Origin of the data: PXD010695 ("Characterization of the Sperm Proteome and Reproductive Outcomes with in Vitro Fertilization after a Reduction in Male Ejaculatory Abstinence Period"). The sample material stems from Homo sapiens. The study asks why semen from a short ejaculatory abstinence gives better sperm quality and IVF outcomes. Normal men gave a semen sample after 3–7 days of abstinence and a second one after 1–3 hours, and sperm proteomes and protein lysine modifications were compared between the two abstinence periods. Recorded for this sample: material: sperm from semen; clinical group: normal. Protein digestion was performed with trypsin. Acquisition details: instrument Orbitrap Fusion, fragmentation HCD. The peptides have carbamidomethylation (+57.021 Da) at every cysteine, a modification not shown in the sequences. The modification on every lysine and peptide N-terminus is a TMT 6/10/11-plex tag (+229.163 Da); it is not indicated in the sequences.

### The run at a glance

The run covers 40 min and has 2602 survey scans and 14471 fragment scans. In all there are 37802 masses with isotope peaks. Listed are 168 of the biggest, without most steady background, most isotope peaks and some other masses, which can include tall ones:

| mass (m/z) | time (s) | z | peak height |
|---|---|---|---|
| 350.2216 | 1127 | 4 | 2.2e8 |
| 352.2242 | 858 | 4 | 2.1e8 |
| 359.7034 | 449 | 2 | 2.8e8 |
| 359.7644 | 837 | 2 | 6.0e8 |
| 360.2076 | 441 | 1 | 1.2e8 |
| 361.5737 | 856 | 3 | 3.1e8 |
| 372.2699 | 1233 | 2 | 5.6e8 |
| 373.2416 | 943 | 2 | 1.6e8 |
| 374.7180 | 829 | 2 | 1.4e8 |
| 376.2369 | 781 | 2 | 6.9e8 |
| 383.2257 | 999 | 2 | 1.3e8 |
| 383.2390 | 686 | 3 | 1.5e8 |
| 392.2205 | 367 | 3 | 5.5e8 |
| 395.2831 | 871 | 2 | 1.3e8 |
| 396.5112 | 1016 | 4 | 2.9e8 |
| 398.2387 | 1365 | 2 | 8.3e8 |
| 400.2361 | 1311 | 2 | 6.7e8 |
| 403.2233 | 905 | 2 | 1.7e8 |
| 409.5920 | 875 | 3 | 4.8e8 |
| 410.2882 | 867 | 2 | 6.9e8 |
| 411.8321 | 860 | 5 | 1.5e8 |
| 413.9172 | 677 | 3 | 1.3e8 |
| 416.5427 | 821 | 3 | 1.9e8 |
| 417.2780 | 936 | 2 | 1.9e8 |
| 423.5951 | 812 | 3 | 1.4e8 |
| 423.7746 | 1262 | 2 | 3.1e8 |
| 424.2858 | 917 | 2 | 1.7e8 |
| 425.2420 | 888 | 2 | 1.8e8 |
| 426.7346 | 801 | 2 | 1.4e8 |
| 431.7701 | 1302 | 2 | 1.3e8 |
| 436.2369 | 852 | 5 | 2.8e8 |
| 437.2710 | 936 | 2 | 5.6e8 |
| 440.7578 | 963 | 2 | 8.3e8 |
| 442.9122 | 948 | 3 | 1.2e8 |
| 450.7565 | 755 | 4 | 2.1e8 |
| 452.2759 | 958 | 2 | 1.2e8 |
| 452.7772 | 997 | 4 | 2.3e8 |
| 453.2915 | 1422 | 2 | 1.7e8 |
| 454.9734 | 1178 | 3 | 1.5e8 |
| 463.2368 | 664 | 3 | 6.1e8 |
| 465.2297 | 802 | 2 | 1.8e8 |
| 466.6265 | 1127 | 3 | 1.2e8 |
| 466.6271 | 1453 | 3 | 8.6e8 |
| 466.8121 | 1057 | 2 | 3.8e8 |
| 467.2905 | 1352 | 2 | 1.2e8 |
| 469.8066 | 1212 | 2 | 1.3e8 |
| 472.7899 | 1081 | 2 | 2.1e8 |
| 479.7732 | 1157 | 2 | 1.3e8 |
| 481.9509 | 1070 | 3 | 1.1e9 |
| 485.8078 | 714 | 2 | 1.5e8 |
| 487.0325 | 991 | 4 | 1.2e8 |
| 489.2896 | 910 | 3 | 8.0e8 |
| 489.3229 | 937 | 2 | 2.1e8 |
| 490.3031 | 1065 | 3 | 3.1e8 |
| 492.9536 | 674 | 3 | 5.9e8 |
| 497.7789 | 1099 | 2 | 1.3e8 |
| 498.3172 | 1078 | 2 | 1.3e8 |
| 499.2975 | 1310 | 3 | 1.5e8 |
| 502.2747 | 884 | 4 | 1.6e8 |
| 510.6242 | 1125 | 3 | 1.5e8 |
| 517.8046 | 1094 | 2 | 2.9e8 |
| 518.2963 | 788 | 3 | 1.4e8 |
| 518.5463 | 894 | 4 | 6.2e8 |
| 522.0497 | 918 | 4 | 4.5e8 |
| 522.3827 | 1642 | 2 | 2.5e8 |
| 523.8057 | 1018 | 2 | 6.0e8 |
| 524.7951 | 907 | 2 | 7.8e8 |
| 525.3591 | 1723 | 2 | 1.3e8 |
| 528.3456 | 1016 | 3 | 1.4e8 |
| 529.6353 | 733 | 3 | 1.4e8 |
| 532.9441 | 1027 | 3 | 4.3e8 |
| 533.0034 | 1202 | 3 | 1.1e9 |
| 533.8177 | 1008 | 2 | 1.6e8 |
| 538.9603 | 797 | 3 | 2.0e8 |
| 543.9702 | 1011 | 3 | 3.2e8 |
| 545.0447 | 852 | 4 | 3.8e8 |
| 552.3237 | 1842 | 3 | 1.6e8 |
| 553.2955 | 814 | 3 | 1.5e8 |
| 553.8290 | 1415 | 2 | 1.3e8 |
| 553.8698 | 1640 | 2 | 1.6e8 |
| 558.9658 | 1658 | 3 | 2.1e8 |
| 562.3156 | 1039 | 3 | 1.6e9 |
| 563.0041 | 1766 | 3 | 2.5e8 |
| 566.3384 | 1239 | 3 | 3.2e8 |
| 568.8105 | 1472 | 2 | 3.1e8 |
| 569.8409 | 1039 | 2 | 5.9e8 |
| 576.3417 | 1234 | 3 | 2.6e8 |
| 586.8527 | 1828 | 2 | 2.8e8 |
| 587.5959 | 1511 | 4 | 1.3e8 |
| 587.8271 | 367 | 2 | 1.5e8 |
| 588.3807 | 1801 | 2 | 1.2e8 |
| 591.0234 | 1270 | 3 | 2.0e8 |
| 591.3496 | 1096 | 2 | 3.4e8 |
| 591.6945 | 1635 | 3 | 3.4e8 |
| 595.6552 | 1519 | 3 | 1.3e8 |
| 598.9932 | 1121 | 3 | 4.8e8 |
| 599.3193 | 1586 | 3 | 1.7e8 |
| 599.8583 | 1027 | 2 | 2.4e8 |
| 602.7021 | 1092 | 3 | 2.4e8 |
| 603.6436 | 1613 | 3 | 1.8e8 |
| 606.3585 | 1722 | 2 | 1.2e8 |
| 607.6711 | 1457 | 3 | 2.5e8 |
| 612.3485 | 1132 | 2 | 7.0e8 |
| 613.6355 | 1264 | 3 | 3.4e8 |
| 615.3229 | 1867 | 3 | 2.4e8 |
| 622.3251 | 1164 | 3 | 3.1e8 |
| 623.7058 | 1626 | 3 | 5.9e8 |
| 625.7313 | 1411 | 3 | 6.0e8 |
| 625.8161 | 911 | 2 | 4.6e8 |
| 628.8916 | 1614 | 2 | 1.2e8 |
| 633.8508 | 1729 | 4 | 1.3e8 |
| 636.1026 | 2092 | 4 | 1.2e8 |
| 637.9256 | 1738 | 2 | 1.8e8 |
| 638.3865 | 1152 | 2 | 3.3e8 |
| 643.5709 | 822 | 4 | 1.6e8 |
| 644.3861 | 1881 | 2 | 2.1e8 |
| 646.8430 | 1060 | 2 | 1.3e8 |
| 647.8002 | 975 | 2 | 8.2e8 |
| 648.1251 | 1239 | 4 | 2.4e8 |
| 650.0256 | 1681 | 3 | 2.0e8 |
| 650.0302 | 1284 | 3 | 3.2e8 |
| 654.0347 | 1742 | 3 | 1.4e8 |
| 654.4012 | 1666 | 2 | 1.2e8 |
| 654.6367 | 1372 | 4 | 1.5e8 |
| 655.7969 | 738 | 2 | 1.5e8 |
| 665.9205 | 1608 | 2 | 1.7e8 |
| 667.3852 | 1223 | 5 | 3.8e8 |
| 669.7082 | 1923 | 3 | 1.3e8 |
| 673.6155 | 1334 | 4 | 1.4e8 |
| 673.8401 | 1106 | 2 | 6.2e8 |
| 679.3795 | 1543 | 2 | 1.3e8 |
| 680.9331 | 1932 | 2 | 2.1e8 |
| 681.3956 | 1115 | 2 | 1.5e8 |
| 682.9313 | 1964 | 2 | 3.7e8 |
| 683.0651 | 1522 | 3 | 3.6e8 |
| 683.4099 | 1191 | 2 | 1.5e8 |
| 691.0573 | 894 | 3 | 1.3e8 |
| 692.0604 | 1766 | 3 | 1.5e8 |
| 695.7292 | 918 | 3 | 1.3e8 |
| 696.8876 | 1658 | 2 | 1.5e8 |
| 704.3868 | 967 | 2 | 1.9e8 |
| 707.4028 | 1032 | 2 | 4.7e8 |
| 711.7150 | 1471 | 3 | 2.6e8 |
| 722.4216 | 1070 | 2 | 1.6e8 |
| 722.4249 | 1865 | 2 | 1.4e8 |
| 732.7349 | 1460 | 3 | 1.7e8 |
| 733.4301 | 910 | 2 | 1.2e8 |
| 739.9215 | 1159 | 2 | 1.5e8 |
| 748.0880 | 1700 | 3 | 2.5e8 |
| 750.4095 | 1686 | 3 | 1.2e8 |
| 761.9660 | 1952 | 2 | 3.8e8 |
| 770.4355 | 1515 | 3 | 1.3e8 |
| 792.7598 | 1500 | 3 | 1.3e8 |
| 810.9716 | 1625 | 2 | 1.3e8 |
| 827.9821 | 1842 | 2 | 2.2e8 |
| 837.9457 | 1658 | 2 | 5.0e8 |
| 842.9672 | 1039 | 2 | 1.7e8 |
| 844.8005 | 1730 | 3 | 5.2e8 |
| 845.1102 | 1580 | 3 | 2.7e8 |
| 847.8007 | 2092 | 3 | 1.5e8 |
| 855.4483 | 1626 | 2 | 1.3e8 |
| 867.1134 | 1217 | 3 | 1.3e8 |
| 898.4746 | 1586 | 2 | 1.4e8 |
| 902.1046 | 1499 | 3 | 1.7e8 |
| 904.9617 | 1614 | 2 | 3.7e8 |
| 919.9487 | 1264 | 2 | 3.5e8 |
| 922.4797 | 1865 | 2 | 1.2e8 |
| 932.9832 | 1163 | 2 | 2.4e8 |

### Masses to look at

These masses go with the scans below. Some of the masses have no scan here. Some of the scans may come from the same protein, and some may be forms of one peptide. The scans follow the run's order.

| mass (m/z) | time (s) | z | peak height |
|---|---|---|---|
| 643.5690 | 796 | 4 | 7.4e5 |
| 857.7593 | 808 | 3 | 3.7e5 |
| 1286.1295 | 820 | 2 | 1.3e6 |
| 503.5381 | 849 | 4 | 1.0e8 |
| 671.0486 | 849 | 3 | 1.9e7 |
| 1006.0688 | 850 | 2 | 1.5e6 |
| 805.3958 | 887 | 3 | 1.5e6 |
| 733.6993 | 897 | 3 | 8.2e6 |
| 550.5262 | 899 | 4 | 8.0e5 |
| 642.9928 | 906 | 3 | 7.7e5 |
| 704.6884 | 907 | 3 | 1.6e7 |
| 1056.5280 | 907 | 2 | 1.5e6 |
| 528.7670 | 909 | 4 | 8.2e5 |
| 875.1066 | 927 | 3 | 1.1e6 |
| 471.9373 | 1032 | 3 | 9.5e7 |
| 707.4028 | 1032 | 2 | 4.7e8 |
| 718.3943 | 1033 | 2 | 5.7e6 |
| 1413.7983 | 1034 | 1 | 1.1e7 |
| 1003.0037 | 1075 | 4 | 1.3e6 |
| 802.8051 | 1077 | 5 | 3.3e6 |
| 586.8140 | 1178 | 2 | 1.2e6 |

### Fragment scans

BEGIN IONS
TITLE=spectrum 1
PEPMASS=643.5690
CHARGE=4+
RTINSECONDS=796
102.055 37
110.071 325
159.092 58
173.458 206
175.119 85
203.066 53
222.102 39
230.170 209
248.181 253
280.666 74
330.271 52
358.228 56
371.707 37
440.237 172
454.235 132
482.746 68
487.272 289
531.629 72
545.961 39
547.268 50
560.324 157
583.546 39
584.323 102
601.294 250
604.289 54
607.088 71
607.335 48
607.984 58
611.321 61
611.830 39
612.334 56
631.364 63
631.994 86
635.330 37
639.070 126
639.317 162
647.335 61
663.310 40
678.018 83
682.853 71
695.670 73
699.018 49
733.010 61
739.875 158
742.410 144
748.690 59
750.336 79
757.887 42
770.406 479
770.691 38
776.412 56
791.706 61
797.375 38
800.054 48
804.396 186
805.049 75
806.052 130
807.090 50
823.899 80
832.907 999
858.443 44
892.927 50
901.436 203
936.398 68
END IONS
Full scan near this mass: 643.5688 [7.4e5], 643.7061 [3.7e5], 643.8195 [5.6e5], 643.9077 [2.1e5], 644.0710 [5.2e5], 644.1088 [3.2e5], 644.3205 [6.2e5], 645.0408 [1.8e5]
What each peak is: 102.055 immonium E | 110.071 immonium H | 159.092 immonium W | 175.119 y1 | 230.170 tag ion | 358.228 b1 | 454.235 b5²⁺ | 482.746 b6²⁺ | 487.272 b2 | 545.961 b10³⁺ | 547.268 b7²⁺ | 584.323 b3 | 601.294 y15³⁺ | 604.289 b8²⁺ | 607.984 b12³⁺ | 631.364 internal-KGES | 639.070 precursor-H2O⁴⁺ | 639.317 precursor-NH3⁴⁺ | 647.335 y10²⁺ | 663.310 y6 | 682.853 y11²⁺ | 695.670 y17³⁺ | 739.875 y12²⁺ | 742.410 a4 | 750.336 y7 | 770.406 b4 | 804.396 y13²⁺ | 823.899 y14-H2O²⁺ | 832.907 y14²⁺ | 892.927 y15-NH3²⁺ | 901.436 y15²⁺ | 936.398 y9
Potential peptides:
* QEPWHGENAKGESGQSTN(+0.98)R (fair)
* QEPWHGENAKGESGQ(+0.98)STNR (speculative)
Localization is not certain.

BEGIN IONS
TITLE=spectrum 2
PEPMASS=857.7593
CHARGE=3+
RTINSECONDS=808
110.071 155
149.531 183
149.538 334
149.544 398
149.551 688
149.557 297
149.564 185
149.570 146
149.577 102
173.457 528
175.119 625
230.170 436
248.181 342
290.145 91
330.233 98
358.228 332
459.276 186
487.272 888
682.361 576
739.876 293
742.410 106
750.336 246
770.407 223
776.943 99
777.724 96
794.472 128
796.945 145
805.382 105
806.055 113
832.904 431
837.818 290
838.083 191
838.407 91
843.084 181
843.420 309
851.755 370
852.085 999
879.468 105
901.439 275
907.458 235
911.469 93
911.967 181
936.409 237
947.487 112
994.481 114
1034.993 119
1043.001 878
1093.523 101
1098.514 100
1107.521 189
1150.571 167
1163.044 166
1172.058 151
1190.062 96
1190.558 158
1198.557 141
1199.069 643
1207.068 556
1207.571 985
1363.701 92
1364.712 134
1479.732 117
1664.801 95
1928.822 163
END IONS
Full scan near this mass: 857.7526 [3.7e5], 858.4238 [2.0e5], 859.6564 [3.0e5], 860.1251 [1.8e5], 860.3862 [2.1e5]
What each peak is: 110.071 immonium H | 175.119 y1 | 230.170 tag ion | 290.145 y2 | 330.233 a1 | 358.228 b1 | 459.276 a2 | 487.272 b2 | 739.876 y12²⁺ | 742.410 a4 | 750.336 y7 | 770.407 b4 | 832.904 y14²⁺ | 851.755 precursor-H2O³⁺ | 852.085 precursor-NH3³⁺ | 879.468 a5 | 901.439 y15²⁺ | 907.458 b5 | 911.469 b12²⁺ | 911.967 b12²⁺ 13C | 936.409 y9 | 994.481 y16²⁺ | 1043.001 y17²⁺ | 1093.523 b7 | 1098.514 y18-H2O²⁺ | 1107.521 y18²⁺ | 1190.062 b18-H2O²⁺ | 1190.558 b8-NH3 | 1199.069 b18²⁺ | 1207.571 b8 | 1364.712 y11 | 1664.801 y14
Potential peptides:
* QEPWHGENAKGESGQSTN(+0.98)R (firm)

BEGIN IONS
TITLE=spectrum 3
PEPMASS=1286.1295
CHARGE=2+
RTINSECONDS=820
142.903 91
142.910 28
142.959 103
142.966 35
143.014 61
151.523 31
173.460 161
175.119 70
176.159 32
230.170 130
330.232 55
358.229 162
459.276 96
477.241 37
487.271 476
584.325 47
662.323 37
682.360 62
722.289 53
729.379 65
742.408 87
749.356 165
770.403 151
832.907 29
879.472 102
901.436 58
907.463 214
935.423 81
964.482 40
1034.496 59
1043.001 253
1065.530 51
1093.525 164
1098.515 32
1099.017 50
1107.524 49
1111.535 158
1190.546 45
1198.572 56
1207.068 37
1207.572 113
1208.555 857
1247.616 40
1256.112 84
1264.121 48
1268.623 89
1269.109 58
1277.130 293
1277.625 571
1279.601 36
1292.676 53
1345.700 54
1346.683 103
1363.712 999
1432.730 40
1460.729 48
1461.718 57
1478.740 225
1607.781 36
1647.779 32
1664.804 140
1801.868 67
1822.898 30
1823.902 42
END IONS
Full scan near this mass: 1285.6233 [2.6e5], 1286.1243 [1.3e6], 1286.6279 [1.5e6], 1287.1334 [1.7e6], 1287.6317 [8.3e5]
The same neutral mass as scan 2, in a different charge state and at about the same time. A modification may sit on another residue here, which would move the fragments between the two sites. Recurring here: scan 2's b5, b7, y1, y14, y14²⁺, y15²⁺, y17²⁺ and y18²⁺.
What each peak is: 175.119 y1 | 230.170 tag ion | 330.232 a1 | 358.229 b1 | 459.276 a2 | 477.241 y4 | 487.271 b2 | 584.325 b3 | 662.323 y6 | 682.360 y11²⁺ | 722.289 internal-PWHGEN(+0.98) | 742.408 a4 | 749.356 y7 | 770.403 b4 | 832.907 y14²⁺ | 879.472 a5 | 901.436 y15²⁺ | 907.463 b5 | 935.423 y9 | 964.482 b6 | 1034.496 y17-NH3²⁺ | 1043.001 y17²⁺ | 1065.530 a7 | 1093.525 b7 | 1098.515 y18-H2O²⁺ | 1099.017 y18-NH3²⁺ | 1107.524 y18²⁺ | 1190.546 b8-H2O | 1208.555 b8 | 1277.130 precursor-H2O²⁺ | 1277.625 precursor-NH3²⁺ | 1279.601 b9 | 1292.676 y10 | 1345.700 y11-H2O | 1346.683 y11-NH3 | 1363.712 y11 | 1460.729 y12-H2O | 1461.718 y12-NH3 | 1478.740 y12 | 1607.781 y13 | 1647.779 y14-NH3 | 1664.804 y14 | 1801.868 y15 | 1822.898 b12 | 1823.902 b12 13C
Potential peptides:
* QEPWHGEN(+0.98)AKGESGQSTNR (firm)

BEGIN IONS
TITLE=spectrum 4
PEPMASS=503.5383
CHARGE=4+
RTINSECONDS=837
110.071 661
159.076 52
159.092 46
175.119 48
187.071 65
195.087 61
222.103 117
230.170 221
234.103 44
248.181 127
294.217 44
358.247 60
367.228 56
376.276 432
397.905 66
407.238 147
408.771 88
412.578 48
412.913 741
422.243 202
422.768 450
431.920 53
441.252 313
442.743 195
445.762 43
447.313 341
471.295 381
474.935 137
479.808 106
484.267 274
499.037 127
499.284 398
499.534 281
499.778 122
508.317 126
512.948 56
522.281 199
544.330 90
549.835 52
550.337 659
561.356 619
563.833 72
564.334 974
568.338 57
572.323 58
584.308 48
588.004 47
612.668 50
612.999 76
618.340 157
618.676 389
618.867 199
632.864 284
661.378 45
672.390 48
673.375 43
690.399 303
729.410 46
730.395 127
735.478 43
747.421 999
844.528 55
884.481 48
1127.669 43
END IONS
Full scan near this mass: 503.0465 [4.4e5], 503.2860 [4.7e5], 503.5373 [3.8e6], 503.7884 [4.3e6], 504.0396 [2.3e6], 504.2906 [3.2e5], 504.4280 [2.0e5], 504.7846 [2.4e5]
What each peak is: 110.071 immonium H | 159.076 internal-GE-CO | 159.092 immonium W | 187.071 internal-GE | 195.087 internal-HG | 230.170 tag ion | 294.217 b1²⁺ | 358.247 b2²⁺ | 376.276 y1 | 422.243 b6³⁺ | 422.768 b3²⁺ | 441.252 b7³⁺ | 442.743 y6²⁺ | 447.313 y2 | 471.295 b4²⁺ | 484.267 b8³⁺ | 499.037 precursor-H2O⁴⁺ | 499.284 precursor-NH3⁴⁺ | 499.534 precursor-NH3⁴⁺ 13C | 522.281 b9³⁺ | 544.330 y3-NH3 | 561.356 y3 | 564.334 b5²⁺ | 584.308 y8²⁺ | 632.864 b6²⁺ | 661.378 b7²⁺ | 672.390 y4-H2O | 673.375 y4-NH3 | 690.399 y4 | 729.410 y5-H2O | 730.395 y5-NH3 | 747.421 y5 | 844.528 b3 | 884.481 y6 | 1127.669 b5
Potential peptides:
* KQEPWHGENAK (firm)

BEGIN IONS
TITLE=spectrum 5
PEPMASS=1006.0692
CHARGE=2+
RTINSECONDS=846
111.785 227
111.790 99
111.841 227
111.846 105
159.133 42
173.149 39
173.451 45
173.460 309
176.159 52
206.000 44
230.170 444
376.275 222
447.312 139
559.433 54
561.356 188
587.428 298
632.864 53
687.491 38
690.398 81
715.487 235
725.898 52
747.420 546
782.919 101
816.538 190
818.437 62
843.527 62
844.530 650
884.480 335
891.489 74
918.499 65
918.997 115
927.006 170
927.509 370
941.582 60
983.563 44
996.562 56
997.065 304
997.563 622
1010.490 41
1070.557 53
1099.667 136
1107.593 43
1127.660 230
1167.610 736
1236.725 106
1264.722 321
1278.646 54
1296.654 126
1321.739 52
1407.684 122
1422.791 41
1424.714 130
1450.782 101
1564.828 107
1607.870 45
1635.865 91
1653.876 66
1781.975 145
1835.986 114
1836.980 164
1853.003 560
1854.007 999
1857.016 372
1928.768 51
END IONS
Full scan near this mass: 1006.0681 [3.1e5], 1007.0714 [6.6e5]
Same neutral mass as scan 4, at another charge and at about the same time. Recurring here: scan 4's b5, b6²⁺, y1, y2, y3, y4, y5 and y6.
What each peak is: 230.170 tag ion | 376.275 y1 | 447.312 y2 | 559.433 a1 | 561.356 y3 | 587.428 b1 | 632.864 b6²⁺ | 687.491 a2 | 690.398 y4 | 715.487 b2 | 725.898 b8²⁺ | 747.420 y5 | 782.919 b9²⁺ | 816.538 a3 | 818.437 b10²⁺ | 844.530 b3 | 884.480 y6 | 941.582 b4 | 997.065 precursor-H2O²⁺ | 997.563 precursor-NH3²⁺ | 1070.557 y7 | 1099.667 a5 | 1127.660 b5 | 1167.610 y8 | 1236.725 a6 | 1264.722 b6 | 1278.646 y9-H2O | 1296.654 y9 | 1321.739 b7 | 1407.684 y10-NH3 | 1422.791 a8 | 1424.714 y10 | 1450.782 b8 | 1564.828 b9 | 1607.870 a10 | 1635.865 b10
Potential peptides:
* KQEPWHGENAK (firm)

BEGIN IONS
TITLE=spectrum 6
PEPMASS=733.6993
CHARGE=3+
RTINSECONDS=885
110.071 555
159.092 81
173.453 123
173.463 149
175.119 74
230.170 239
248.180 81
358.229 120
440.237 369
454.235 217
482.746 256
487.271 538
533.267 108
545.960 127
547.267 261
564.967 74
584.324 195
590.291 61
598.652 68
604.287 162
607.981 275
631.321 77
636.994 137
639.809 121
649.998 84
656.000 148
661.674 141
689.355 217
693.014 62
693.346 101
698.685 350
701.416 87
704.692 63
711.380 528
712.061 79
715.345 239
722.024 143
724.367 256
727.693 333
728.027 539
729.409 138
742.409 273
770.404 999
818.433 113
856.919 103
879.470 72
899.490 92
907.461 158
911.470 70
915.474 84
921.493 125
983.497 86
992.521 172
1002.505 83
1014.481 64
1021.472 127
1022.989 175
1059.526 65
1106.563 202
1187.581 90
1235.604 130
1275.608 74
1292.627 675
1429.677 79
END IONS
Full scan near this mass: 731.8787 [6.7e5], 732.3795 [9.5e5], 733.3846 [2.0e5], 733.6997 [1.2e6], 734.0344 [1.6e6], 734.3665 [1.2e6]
Compared with scan 3, the neutral mass is about 372.17 Da lighter. Shared peaks include that scan's b1, b2, b3, b4 and b5. Moved by the same mass, divided by the ion's charge: scan 3's y12 to 1106.563 (y9 here), y13 to 1235.604 (y10 here), y14 to 1292.627 (y11 here), y15 to 1429.677 (y12 here), y15²⁺ to 715.345 (y12²⁺ here).
What each peak is: 110.071 immonium H | 159.092 immonium W | 230.170 tag ion | 358.229 b1 | 454.235 b5²⁺ | 482.746 b6²⁺ | 487.271 b2 | 547.267 b7²⁺ | 584.324 b3 | 604.287 b8²⁺ | 639.809 b9²⁺ | 715.345 y12²⁺ | 727.693 precursor-H2O³⁺ | 728.027 precursor-NH3³⁺ | 742.409 a4 | 770.404 b4 | 818.433 b10²⁺ | 856.919 y14²⁺ | 879.470 a5 | 907.461 b5 | 911.470 b12²⁺ | 921.493 y7 | 983.497 b14²⁺ | 992.521 y8 | 1106.563 y9 | 1235.604 y10 | 1275.608 y11-NH3 | 1292.627 y11 | 1429.677 y12
Potential peptides:
* QEPWHGENAKGESGQS (firm)

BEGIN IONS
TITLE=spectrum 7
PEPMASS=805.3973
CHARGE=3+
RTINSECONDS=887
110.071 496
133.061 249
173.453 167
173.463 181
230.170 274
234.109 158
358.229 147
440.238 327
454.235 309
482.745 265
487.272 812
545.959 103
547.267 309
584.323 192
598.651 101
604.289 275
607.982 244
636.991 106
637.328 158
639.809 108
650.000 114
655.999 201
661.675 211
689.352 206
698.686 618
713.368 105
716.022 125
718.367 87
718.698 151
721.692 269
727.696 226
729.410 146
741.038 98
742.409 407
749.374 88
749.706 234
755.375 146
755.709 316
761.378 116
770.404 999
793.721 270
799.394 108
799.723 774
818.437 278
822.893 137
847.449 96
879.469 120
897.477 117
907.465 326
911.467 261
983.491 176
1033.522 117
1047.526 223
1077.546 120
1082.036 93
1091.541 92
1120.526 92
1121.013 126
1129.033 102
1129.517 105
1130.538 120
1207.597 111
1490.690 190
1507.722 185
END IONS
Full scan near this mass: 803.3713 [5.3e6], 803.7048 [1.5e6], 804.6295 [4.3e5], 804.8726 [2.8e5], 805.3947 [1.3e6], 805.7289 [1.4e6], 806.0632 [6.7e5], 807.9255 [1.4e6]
Relative to scan 6, this peptide measures about 215.09 Da heavier. Shared peaks include that scan's b5²⁺, b6²⁺, b7²⁺, b8²⁺, b9²⁺, b10²⁺, b12²⁺ and b14²⁺. Shifted by that mass, divided by the ion's charge: scan 6's y11 to 1507.722 (y13 here), y12²⁺ to 822.893 (y14²⁺ here).
What each peak is: 110.071 immonium H | 133.061 y1 | 230.170 tag ion | 234.109 y2 | 358.229 b1 | 454.235 b5²⁺ | 482.745 b6²⁺ | 487.272 b2 | 547.267 b7²⁺ | 584.323 b3 | 604.289 b8²⁺ | 639.809 b9²⁺ | 742.409 a4 | 770.404 b4 | 799.394 precursor-H2O³⁺ | 799.723 precursor-NH3³⁺ | 818.437 b10²⁺ | 822.893 y14²⁺ | 879.469 a5 | 907.465 b5 | 911.467 b12²⁺ | 983.491 b14²⁺ | 1047.526 b15²⁺ | 1082.036 b16-H2O²⁺ | 1207.597 precursor²⁺ | 1490.690 y13-NH3 | 1507.722 y13
Potential peptides:
* QEPWHGENAKGESGQSTN (firm)

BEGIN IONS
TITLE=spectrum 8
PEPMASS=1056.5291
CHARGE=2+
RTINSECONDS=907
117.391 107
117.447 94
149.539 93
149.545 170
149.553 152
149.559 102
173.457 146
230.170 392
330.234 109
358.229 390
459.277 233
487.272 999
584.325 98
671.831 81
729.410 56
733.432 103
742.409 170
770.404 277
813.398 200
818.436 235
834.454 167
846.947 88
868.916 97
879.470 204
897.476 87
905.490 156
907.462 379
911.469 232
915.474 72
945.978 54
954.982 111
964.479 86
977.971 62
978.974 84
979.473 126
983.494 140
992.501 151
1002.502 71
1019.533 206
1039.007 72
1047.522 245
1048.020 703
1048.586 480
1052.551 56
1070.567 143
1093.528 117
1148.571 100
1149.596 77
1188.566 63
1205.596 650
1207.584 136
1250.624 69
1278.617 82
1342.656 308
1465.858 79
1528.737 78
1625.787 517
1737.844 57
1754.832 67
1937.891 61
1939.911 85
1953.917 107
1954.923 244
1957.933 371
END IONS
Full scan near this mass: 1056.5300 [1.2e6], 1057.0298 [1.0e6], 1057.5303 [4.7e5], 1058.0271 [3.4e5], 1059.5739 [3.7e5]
Against scan 6, the neutral mass is about 87.03 Da lighter. Shared peaks include scan 6's b1, b2, b3, b4, b5, b10²⁺, b12²⁺ and b14²⁺. Moved by the same mass: that scan's y7 to 834.454 (y6 here), y8 to 905.490 (y7 here), y9 to 1019.533 (y8 here), y10 to 1148.571 (y9 here), y11 to 1205.596 (y10 here).
What each peak is: 230.170 tag ion | 330.234 a1 | 358.229 b1 | 459.277 a2 | 487.272 b2 | 584.325 b3 | 671.831 y11²⁺ | 742.409 a4 | 770.404 b4 | 813.398 y13²⁺ | 818.436 b10²⁺ | 834.454 y6 | 846.947 b11²⁺ | 868.916 y14-H2O²⁺ | 879.470 a5 | 905.490 y7 | 907.462 b5 | 911.469 b12²⁺ | 945.978 b13-H2O²⁺ | 954.982 b13²⁺ | 964.479 b6 | 983.494 b14²⁺ | 1002.502 y8-NH3 | 1019.533 y8 | 1047.522 precursor-H2O²⁺ | 1048.020 precursor-NH3²⁺ | 1093.528 b7 | 1148.571 y9 | 1188.566 y10-NH3 | 1205.596 y10 | 1278.617 b9 | 1342.656 y11 | 1528.737 y12 | 1625.787 y13 | 1754.832 y14
Potential peptides:
* QEPWHGENAKGESGQ (firm)

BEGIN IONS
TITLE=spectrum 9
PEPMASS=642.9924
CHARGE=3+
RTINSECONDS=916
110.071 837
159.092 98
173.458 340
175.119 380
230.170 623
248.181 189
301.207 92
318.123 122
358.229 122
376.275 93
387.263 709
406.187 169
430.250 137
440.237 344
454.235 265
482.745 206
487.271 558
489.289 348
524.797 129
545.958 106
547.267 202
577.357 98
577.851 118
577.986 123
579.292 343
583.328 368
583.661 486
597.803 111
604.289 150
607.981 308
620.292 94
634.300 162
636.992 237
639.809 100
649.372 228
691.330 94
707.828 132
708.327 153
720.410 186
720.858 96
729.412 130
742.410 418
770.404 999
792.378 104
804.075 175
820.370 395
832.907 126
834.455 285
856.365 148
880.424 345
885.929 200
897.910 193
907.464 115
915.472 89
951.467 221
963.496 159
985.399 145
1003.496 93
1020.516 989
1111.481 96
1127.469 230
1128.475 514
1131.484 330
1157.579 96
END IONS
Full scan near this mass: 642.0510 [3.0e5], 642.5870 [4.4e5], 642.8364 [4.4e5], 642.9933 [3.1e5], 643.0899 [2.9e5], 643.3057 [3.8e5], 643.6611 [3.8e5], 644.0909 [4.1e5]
Against scan 8, this peptide measures about 185.09 Da lighter. The two peak together, so the shorter may have broken off the longer in the ion source. The peaks in common include scan 8's b1, b2, b4 and b5. Moved by the same mass: scan 8's y6 to 649.372 (y4 here), y7 to 720.410 (y5 here), y8 to 834.455 (y6 here), y9 to 963.496 (y7 here), y10 to 1020.516 (y8 here).
What each peak is: 110.071 immonium H | 159.092 immonium W | 230.170 tag ion | 358.229 b1 | 454.235 b5²⁺ | 482.745 b6²⁺ | 487.271 b2 | 547.267 b7²⁺ | 579.292 y9²⁺ | 604.289 b8²⁺ | 636.992 precursor-H2O³⁺ | 639.809 b9²⁺ | 649.372 y4 | 720.410 y5 | 720.858 y11²⁺ | 742.410 a4 | 770.404 b4 | 834.455 y6 | 907.464 b5 | 963.496 y7 | 1003.496 y8-NH3 | 1020.516 y8 | 1157.579 y9
Potential peptides:
* QEPWHGENAKGES (firm)

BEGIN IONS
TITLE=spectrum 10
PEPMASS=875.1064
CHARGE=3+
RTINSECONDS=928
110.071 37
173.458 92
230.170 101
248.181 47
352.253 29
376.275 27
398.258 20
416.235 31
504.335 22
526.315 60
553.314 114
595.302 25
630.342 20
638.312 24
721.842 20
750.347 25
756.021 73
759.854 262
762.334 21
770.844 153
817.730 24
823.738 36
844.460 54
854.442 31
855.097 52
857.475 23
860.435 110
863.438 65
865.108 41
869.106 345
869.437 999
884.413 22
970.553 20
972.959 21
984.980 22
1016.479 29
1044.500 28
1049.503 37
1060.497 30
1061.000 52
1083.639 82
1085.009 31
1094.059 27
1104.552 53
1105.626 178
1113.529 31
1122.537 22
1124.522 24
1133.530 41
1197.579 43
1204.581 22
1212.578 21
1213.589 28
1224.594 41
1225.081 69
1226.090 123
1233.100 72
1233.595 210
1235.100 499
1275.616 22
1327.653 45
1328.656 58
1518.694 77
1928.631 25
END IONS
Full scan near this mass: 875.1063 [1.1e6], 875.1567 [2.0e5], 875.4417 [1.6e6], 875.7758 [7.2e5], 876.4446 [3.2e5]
What each peak is: none
Potential peptides: unassigned

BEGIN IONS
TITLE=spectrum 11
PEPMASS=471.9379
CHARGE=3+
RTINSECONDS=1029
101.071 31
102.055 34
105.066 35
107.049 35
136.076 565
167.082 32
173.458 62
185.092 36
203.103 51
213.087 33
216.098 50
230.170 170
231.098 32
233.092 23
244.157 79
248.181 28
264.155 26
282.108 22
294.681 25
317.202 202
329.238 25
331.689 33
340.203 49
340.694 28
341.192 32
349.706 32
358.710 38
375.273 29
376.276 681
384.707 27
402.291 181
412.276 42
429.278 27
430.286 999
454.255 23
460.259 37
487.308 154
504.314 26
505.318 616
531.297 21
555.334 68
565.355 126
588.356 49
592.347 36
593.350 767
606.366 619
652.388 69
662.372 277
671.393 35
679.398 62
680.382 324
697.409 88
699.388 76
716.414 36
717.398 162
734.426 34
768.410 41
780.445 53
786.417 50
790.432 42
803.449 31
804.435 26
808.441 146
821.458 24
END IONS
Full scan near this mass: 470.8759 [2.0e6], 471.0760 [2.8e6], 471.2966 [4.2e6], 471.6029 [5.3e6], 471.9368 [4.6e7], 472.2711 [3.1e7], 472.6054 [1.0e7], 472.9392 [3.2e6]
What each peak is: 101.071 immonium Q | 102.055 immonium E | 136.076 immonium Y | 203.103 internal-TE-CO | 213.087 internal-TE-H2O | 216.098 internal-SQ | 230.170 tag ion | 231.098 internal-TE | 244.157 y2-H2O²⁺ | 294.681 y3-H2O²⁺ | 317.202 b1 | 358.710 y4-H2O²⁺ | 376.276 y1 | 402.291 a2 | 412.276 b2-H2O | 430.286 b2 | 487.308 y2-H2O | 505.318 y2 | 565.355 a3 | 588.356 y3-H2O | 593.350 b3 | 606.366 y3 | 652.388 a4 | 662.372 b4-H2O | 680.382 b4 | 716.414 y4-H2O | 717.398 y4-NH3 | 734.426 y4 | 780.445 a5 | 790.432 b5-H2O | 803.449 y5-H2O | 804.435 y5-NH3 | 808.441 b5 | 821.458 y5
Potential peptides:
* SIYSQTEK (firm)

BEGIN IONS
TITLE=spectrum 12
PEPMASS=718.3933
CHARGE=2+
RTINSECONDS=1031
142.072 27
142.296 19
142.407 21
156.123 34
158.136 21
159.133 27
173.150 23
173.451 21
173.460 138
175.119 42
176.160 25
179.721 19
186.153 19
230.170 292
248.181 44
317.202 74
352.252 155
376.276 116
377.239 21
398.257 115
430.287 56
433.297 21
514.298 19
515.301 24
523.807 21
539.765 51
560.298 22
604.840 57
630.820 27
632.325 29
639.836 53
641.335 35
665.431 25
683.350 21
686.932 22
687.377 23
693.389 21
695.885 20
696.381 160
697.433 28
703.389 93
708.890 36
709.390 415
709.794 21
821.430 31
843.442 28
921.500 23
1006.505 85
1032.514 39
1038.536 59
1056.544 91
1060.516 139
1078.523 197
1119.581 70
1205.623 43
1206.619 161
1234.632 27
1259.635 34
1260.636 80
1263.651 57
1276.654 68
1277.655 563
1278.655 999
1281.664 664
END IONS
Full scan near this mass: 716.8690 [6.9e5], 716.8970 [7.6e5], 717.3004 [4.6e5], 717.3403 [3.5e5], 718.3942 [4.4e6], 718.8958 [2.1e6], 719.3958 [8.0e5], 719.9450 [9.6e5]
What each peak is: 230.170 tag ion | 317.202 b1 | 376.276 y1 | 430.287 b2 | 560.298 y7²⁺ | 709.390 precursor-H2O²⁺ | 843.442 y5 | 1006.505 y6 | 1032.514 a7 | 1060.516 b7 | 1119.581 y7
Potential peptides:
* SIYSQTEK with a sodium ion in place of a proton (+21.982 Da); the site is not settled (speculative)

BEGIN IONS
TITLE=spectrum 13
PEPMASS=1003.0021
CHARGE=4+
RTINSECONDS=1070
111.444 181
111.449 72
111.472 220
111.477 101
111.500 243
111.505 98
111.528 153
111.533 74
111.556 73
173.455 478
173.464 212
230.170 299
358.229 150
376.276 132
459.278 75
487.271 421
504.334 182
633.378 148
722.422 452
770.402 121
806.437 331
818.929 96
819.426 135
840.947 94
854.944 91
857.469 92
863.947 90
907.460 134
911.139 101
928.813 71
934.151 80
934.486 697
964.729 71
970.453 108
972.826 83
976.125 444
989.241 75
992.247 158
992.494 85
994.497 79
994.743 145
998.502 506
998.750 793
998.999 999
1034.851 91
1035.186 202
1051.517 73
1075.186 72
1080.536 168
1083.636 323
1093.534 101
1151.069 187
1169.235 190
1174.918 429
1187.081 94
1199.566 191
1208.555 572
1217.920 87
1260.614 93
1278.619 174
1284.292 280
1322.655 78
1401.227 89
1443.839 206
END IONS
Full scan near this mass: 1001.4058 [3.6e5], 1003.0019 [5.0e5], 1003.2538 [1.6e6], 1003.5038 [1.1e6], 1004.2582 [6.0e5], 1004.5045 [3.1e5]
What each peak is: 230.170 tag ion | 358.229 b1 | 376.276 y1 | 459.278 a2 | 487.271 b2 | 504.334 y2 | 633.378 y3 | 770.402 b4 | 806.437 y11²⁺ | 854.944 y12-H2O²⁺ | 857.469 y5 | 863.947 y12²⁺ | 907.460 b5 | 934.486 y21³⁺ | 998.502 precursor-NH3⁴⁺ | 998.750 precursor-NH3⁴⁺ 13C | 998.999 precursor-NH3⁴⁺ 13C2 | 1083.636 y7 | 1093.534 b7 | 1187.081 y19²⁺ | 1278.619 b9 | 1401.227 y21²⁺
Potential peptides:
* QEPWHGENAKGESGQSTN(+0.98)REQDLLSHEQK as its M+1 isotope (fair)
* QEPWHGEN(+0.98)AKGESGQSTNREQDLLSHEQK as its M+1 isotope (speculative)

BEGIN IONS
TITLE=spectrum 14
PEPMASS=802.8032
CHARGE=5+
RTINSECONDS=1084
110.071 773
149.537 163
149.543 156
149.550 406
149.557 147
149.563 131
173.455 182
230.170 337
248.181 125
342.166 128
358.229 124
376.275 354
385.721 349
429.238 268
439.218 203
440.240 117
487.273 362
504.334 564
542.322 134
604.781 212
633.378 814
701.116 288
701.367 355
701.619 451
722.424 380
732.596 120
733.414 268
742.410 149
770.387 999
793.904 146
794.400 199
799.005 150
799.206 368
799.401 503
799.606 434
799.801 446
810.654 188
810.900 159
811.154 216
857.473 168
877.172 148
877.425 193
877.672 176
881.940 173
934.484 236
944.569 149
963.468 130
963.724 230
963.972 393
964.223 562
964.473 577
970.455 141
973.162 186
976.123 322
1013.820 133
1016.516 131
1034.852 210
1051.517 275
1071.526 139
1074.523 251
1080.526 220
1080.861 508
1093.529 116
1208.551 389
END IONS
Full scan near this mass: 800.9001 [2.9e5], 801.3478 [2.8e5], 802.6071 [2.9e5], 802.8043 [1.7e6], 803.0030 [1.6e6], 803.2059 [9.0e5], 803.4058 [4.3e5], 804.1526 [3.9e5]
What each peak is: 110.071 immonium H | 230.170 tag ion | 358.229 b1 | 376.275 y1 | 385.721 y4²⁺ | 429.238 y5²⁺ | 487.273 b2 | 504.334 y2 | 542.322 y7²⁺ | 604.781 b8²⁺ | 633.378 y3 | 799.005 precursor-NH3⁵⁺ | 799.206 precursor-NH3⁵⁺ 13C | 799.401 precursor-NH3⁵⁺ 13C2 | 799.606 precursor-NH3⁵⁺ 13C3 | 857.473 y5 | 1093.529 b7 | 1208.551 b8
Potential peptides:
* QEPWHGEN(+0.98)AKGESGQSTNREQDLLSHEQK as its M+2 isotope (fair)
* QEPWHGENAKGESGQSTN(+0.98)REQDLLSHEQK as its M+2 isotope (speculative)

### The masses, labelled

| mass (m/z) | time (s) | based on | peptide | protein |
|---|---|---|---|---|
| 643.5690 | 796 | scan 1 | QEPWHGENAKGESGQSTN(+0.98)R (site uncertain) | SEMG1 |
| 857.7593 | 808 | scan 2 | QEPWHGENAKGESGQSTN(+0.98)R | SEMG1 |
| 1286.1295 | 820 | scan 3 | QEPWHGEN(+0.98)AKGESGQSTNR | SEMG1 |
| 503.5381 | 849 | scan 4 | KQEPWHGENAK | SEMG1 |
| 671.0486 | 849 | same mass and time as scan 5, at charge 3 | KQEPWHGENAK | SEMG1 |
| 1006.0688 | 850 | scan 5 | KQEPWHGENAK | SEMG1 |
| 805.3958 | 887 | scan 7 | QEPWHGENAKGESGQSTN | SEMG1 |
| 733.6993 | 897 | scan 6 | QEPWHGENAKGESGQS | SEMG1 |
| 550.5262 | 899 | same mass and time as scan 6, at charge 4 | QEPWHGENAKGESGQS | SEMG1 |
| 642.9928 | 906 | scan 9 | QEPWHGENAKGES | SEMG1 |
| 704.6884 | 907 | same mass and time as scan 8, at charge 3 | QEPWHGENAKGESGQ | SEMG1 |
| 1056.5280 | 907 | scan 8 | QEPWHGENAKGESGQ | SEMG1 |
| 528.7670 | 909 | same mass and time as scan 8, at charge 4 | QEPWHGENAKGESGQ | SEMG1 |
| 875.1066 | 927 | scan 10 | unlabelled | - |
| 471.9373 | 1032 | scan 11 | SIYSQTEK | SEMG1 |
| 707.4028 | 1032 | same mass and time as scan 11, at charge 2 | SIYSQTEK | SEMG1 |
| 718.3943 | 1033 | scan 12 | SIYSQTEK with a sodium ion in place of a proton (+21.982 Da) (unlocalised) (only a guess) | SEMG1, if the peptide is right |
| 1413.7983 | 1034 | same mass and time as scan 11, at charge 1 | SIYSQTEK | SEMG1 |
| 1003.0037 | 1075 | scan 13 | QEPWHGENAKGESGQSTN(+0.98)REQDLLSHEQK as its M+1 isotope (uncertain) | SEMG1 |
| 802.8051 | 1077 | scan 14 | QEPWHGEN(+0.98)AKGESGQSTNREQDLLSHEQK as its M+2 isotope (uncertain) | SEMG1, if the peptide is right |
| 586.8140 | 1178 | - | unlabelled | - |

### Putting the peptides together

- Scans 1, 2, 3, 4, 5, 6, 7, 8, 9, 11 and 13: 8 peptides of Semenogelin-1 (SEMG1, P04279). These scans cover residues 373-380 and 394-423 of its 462 residues. Scans 12 and 14 may belong here too.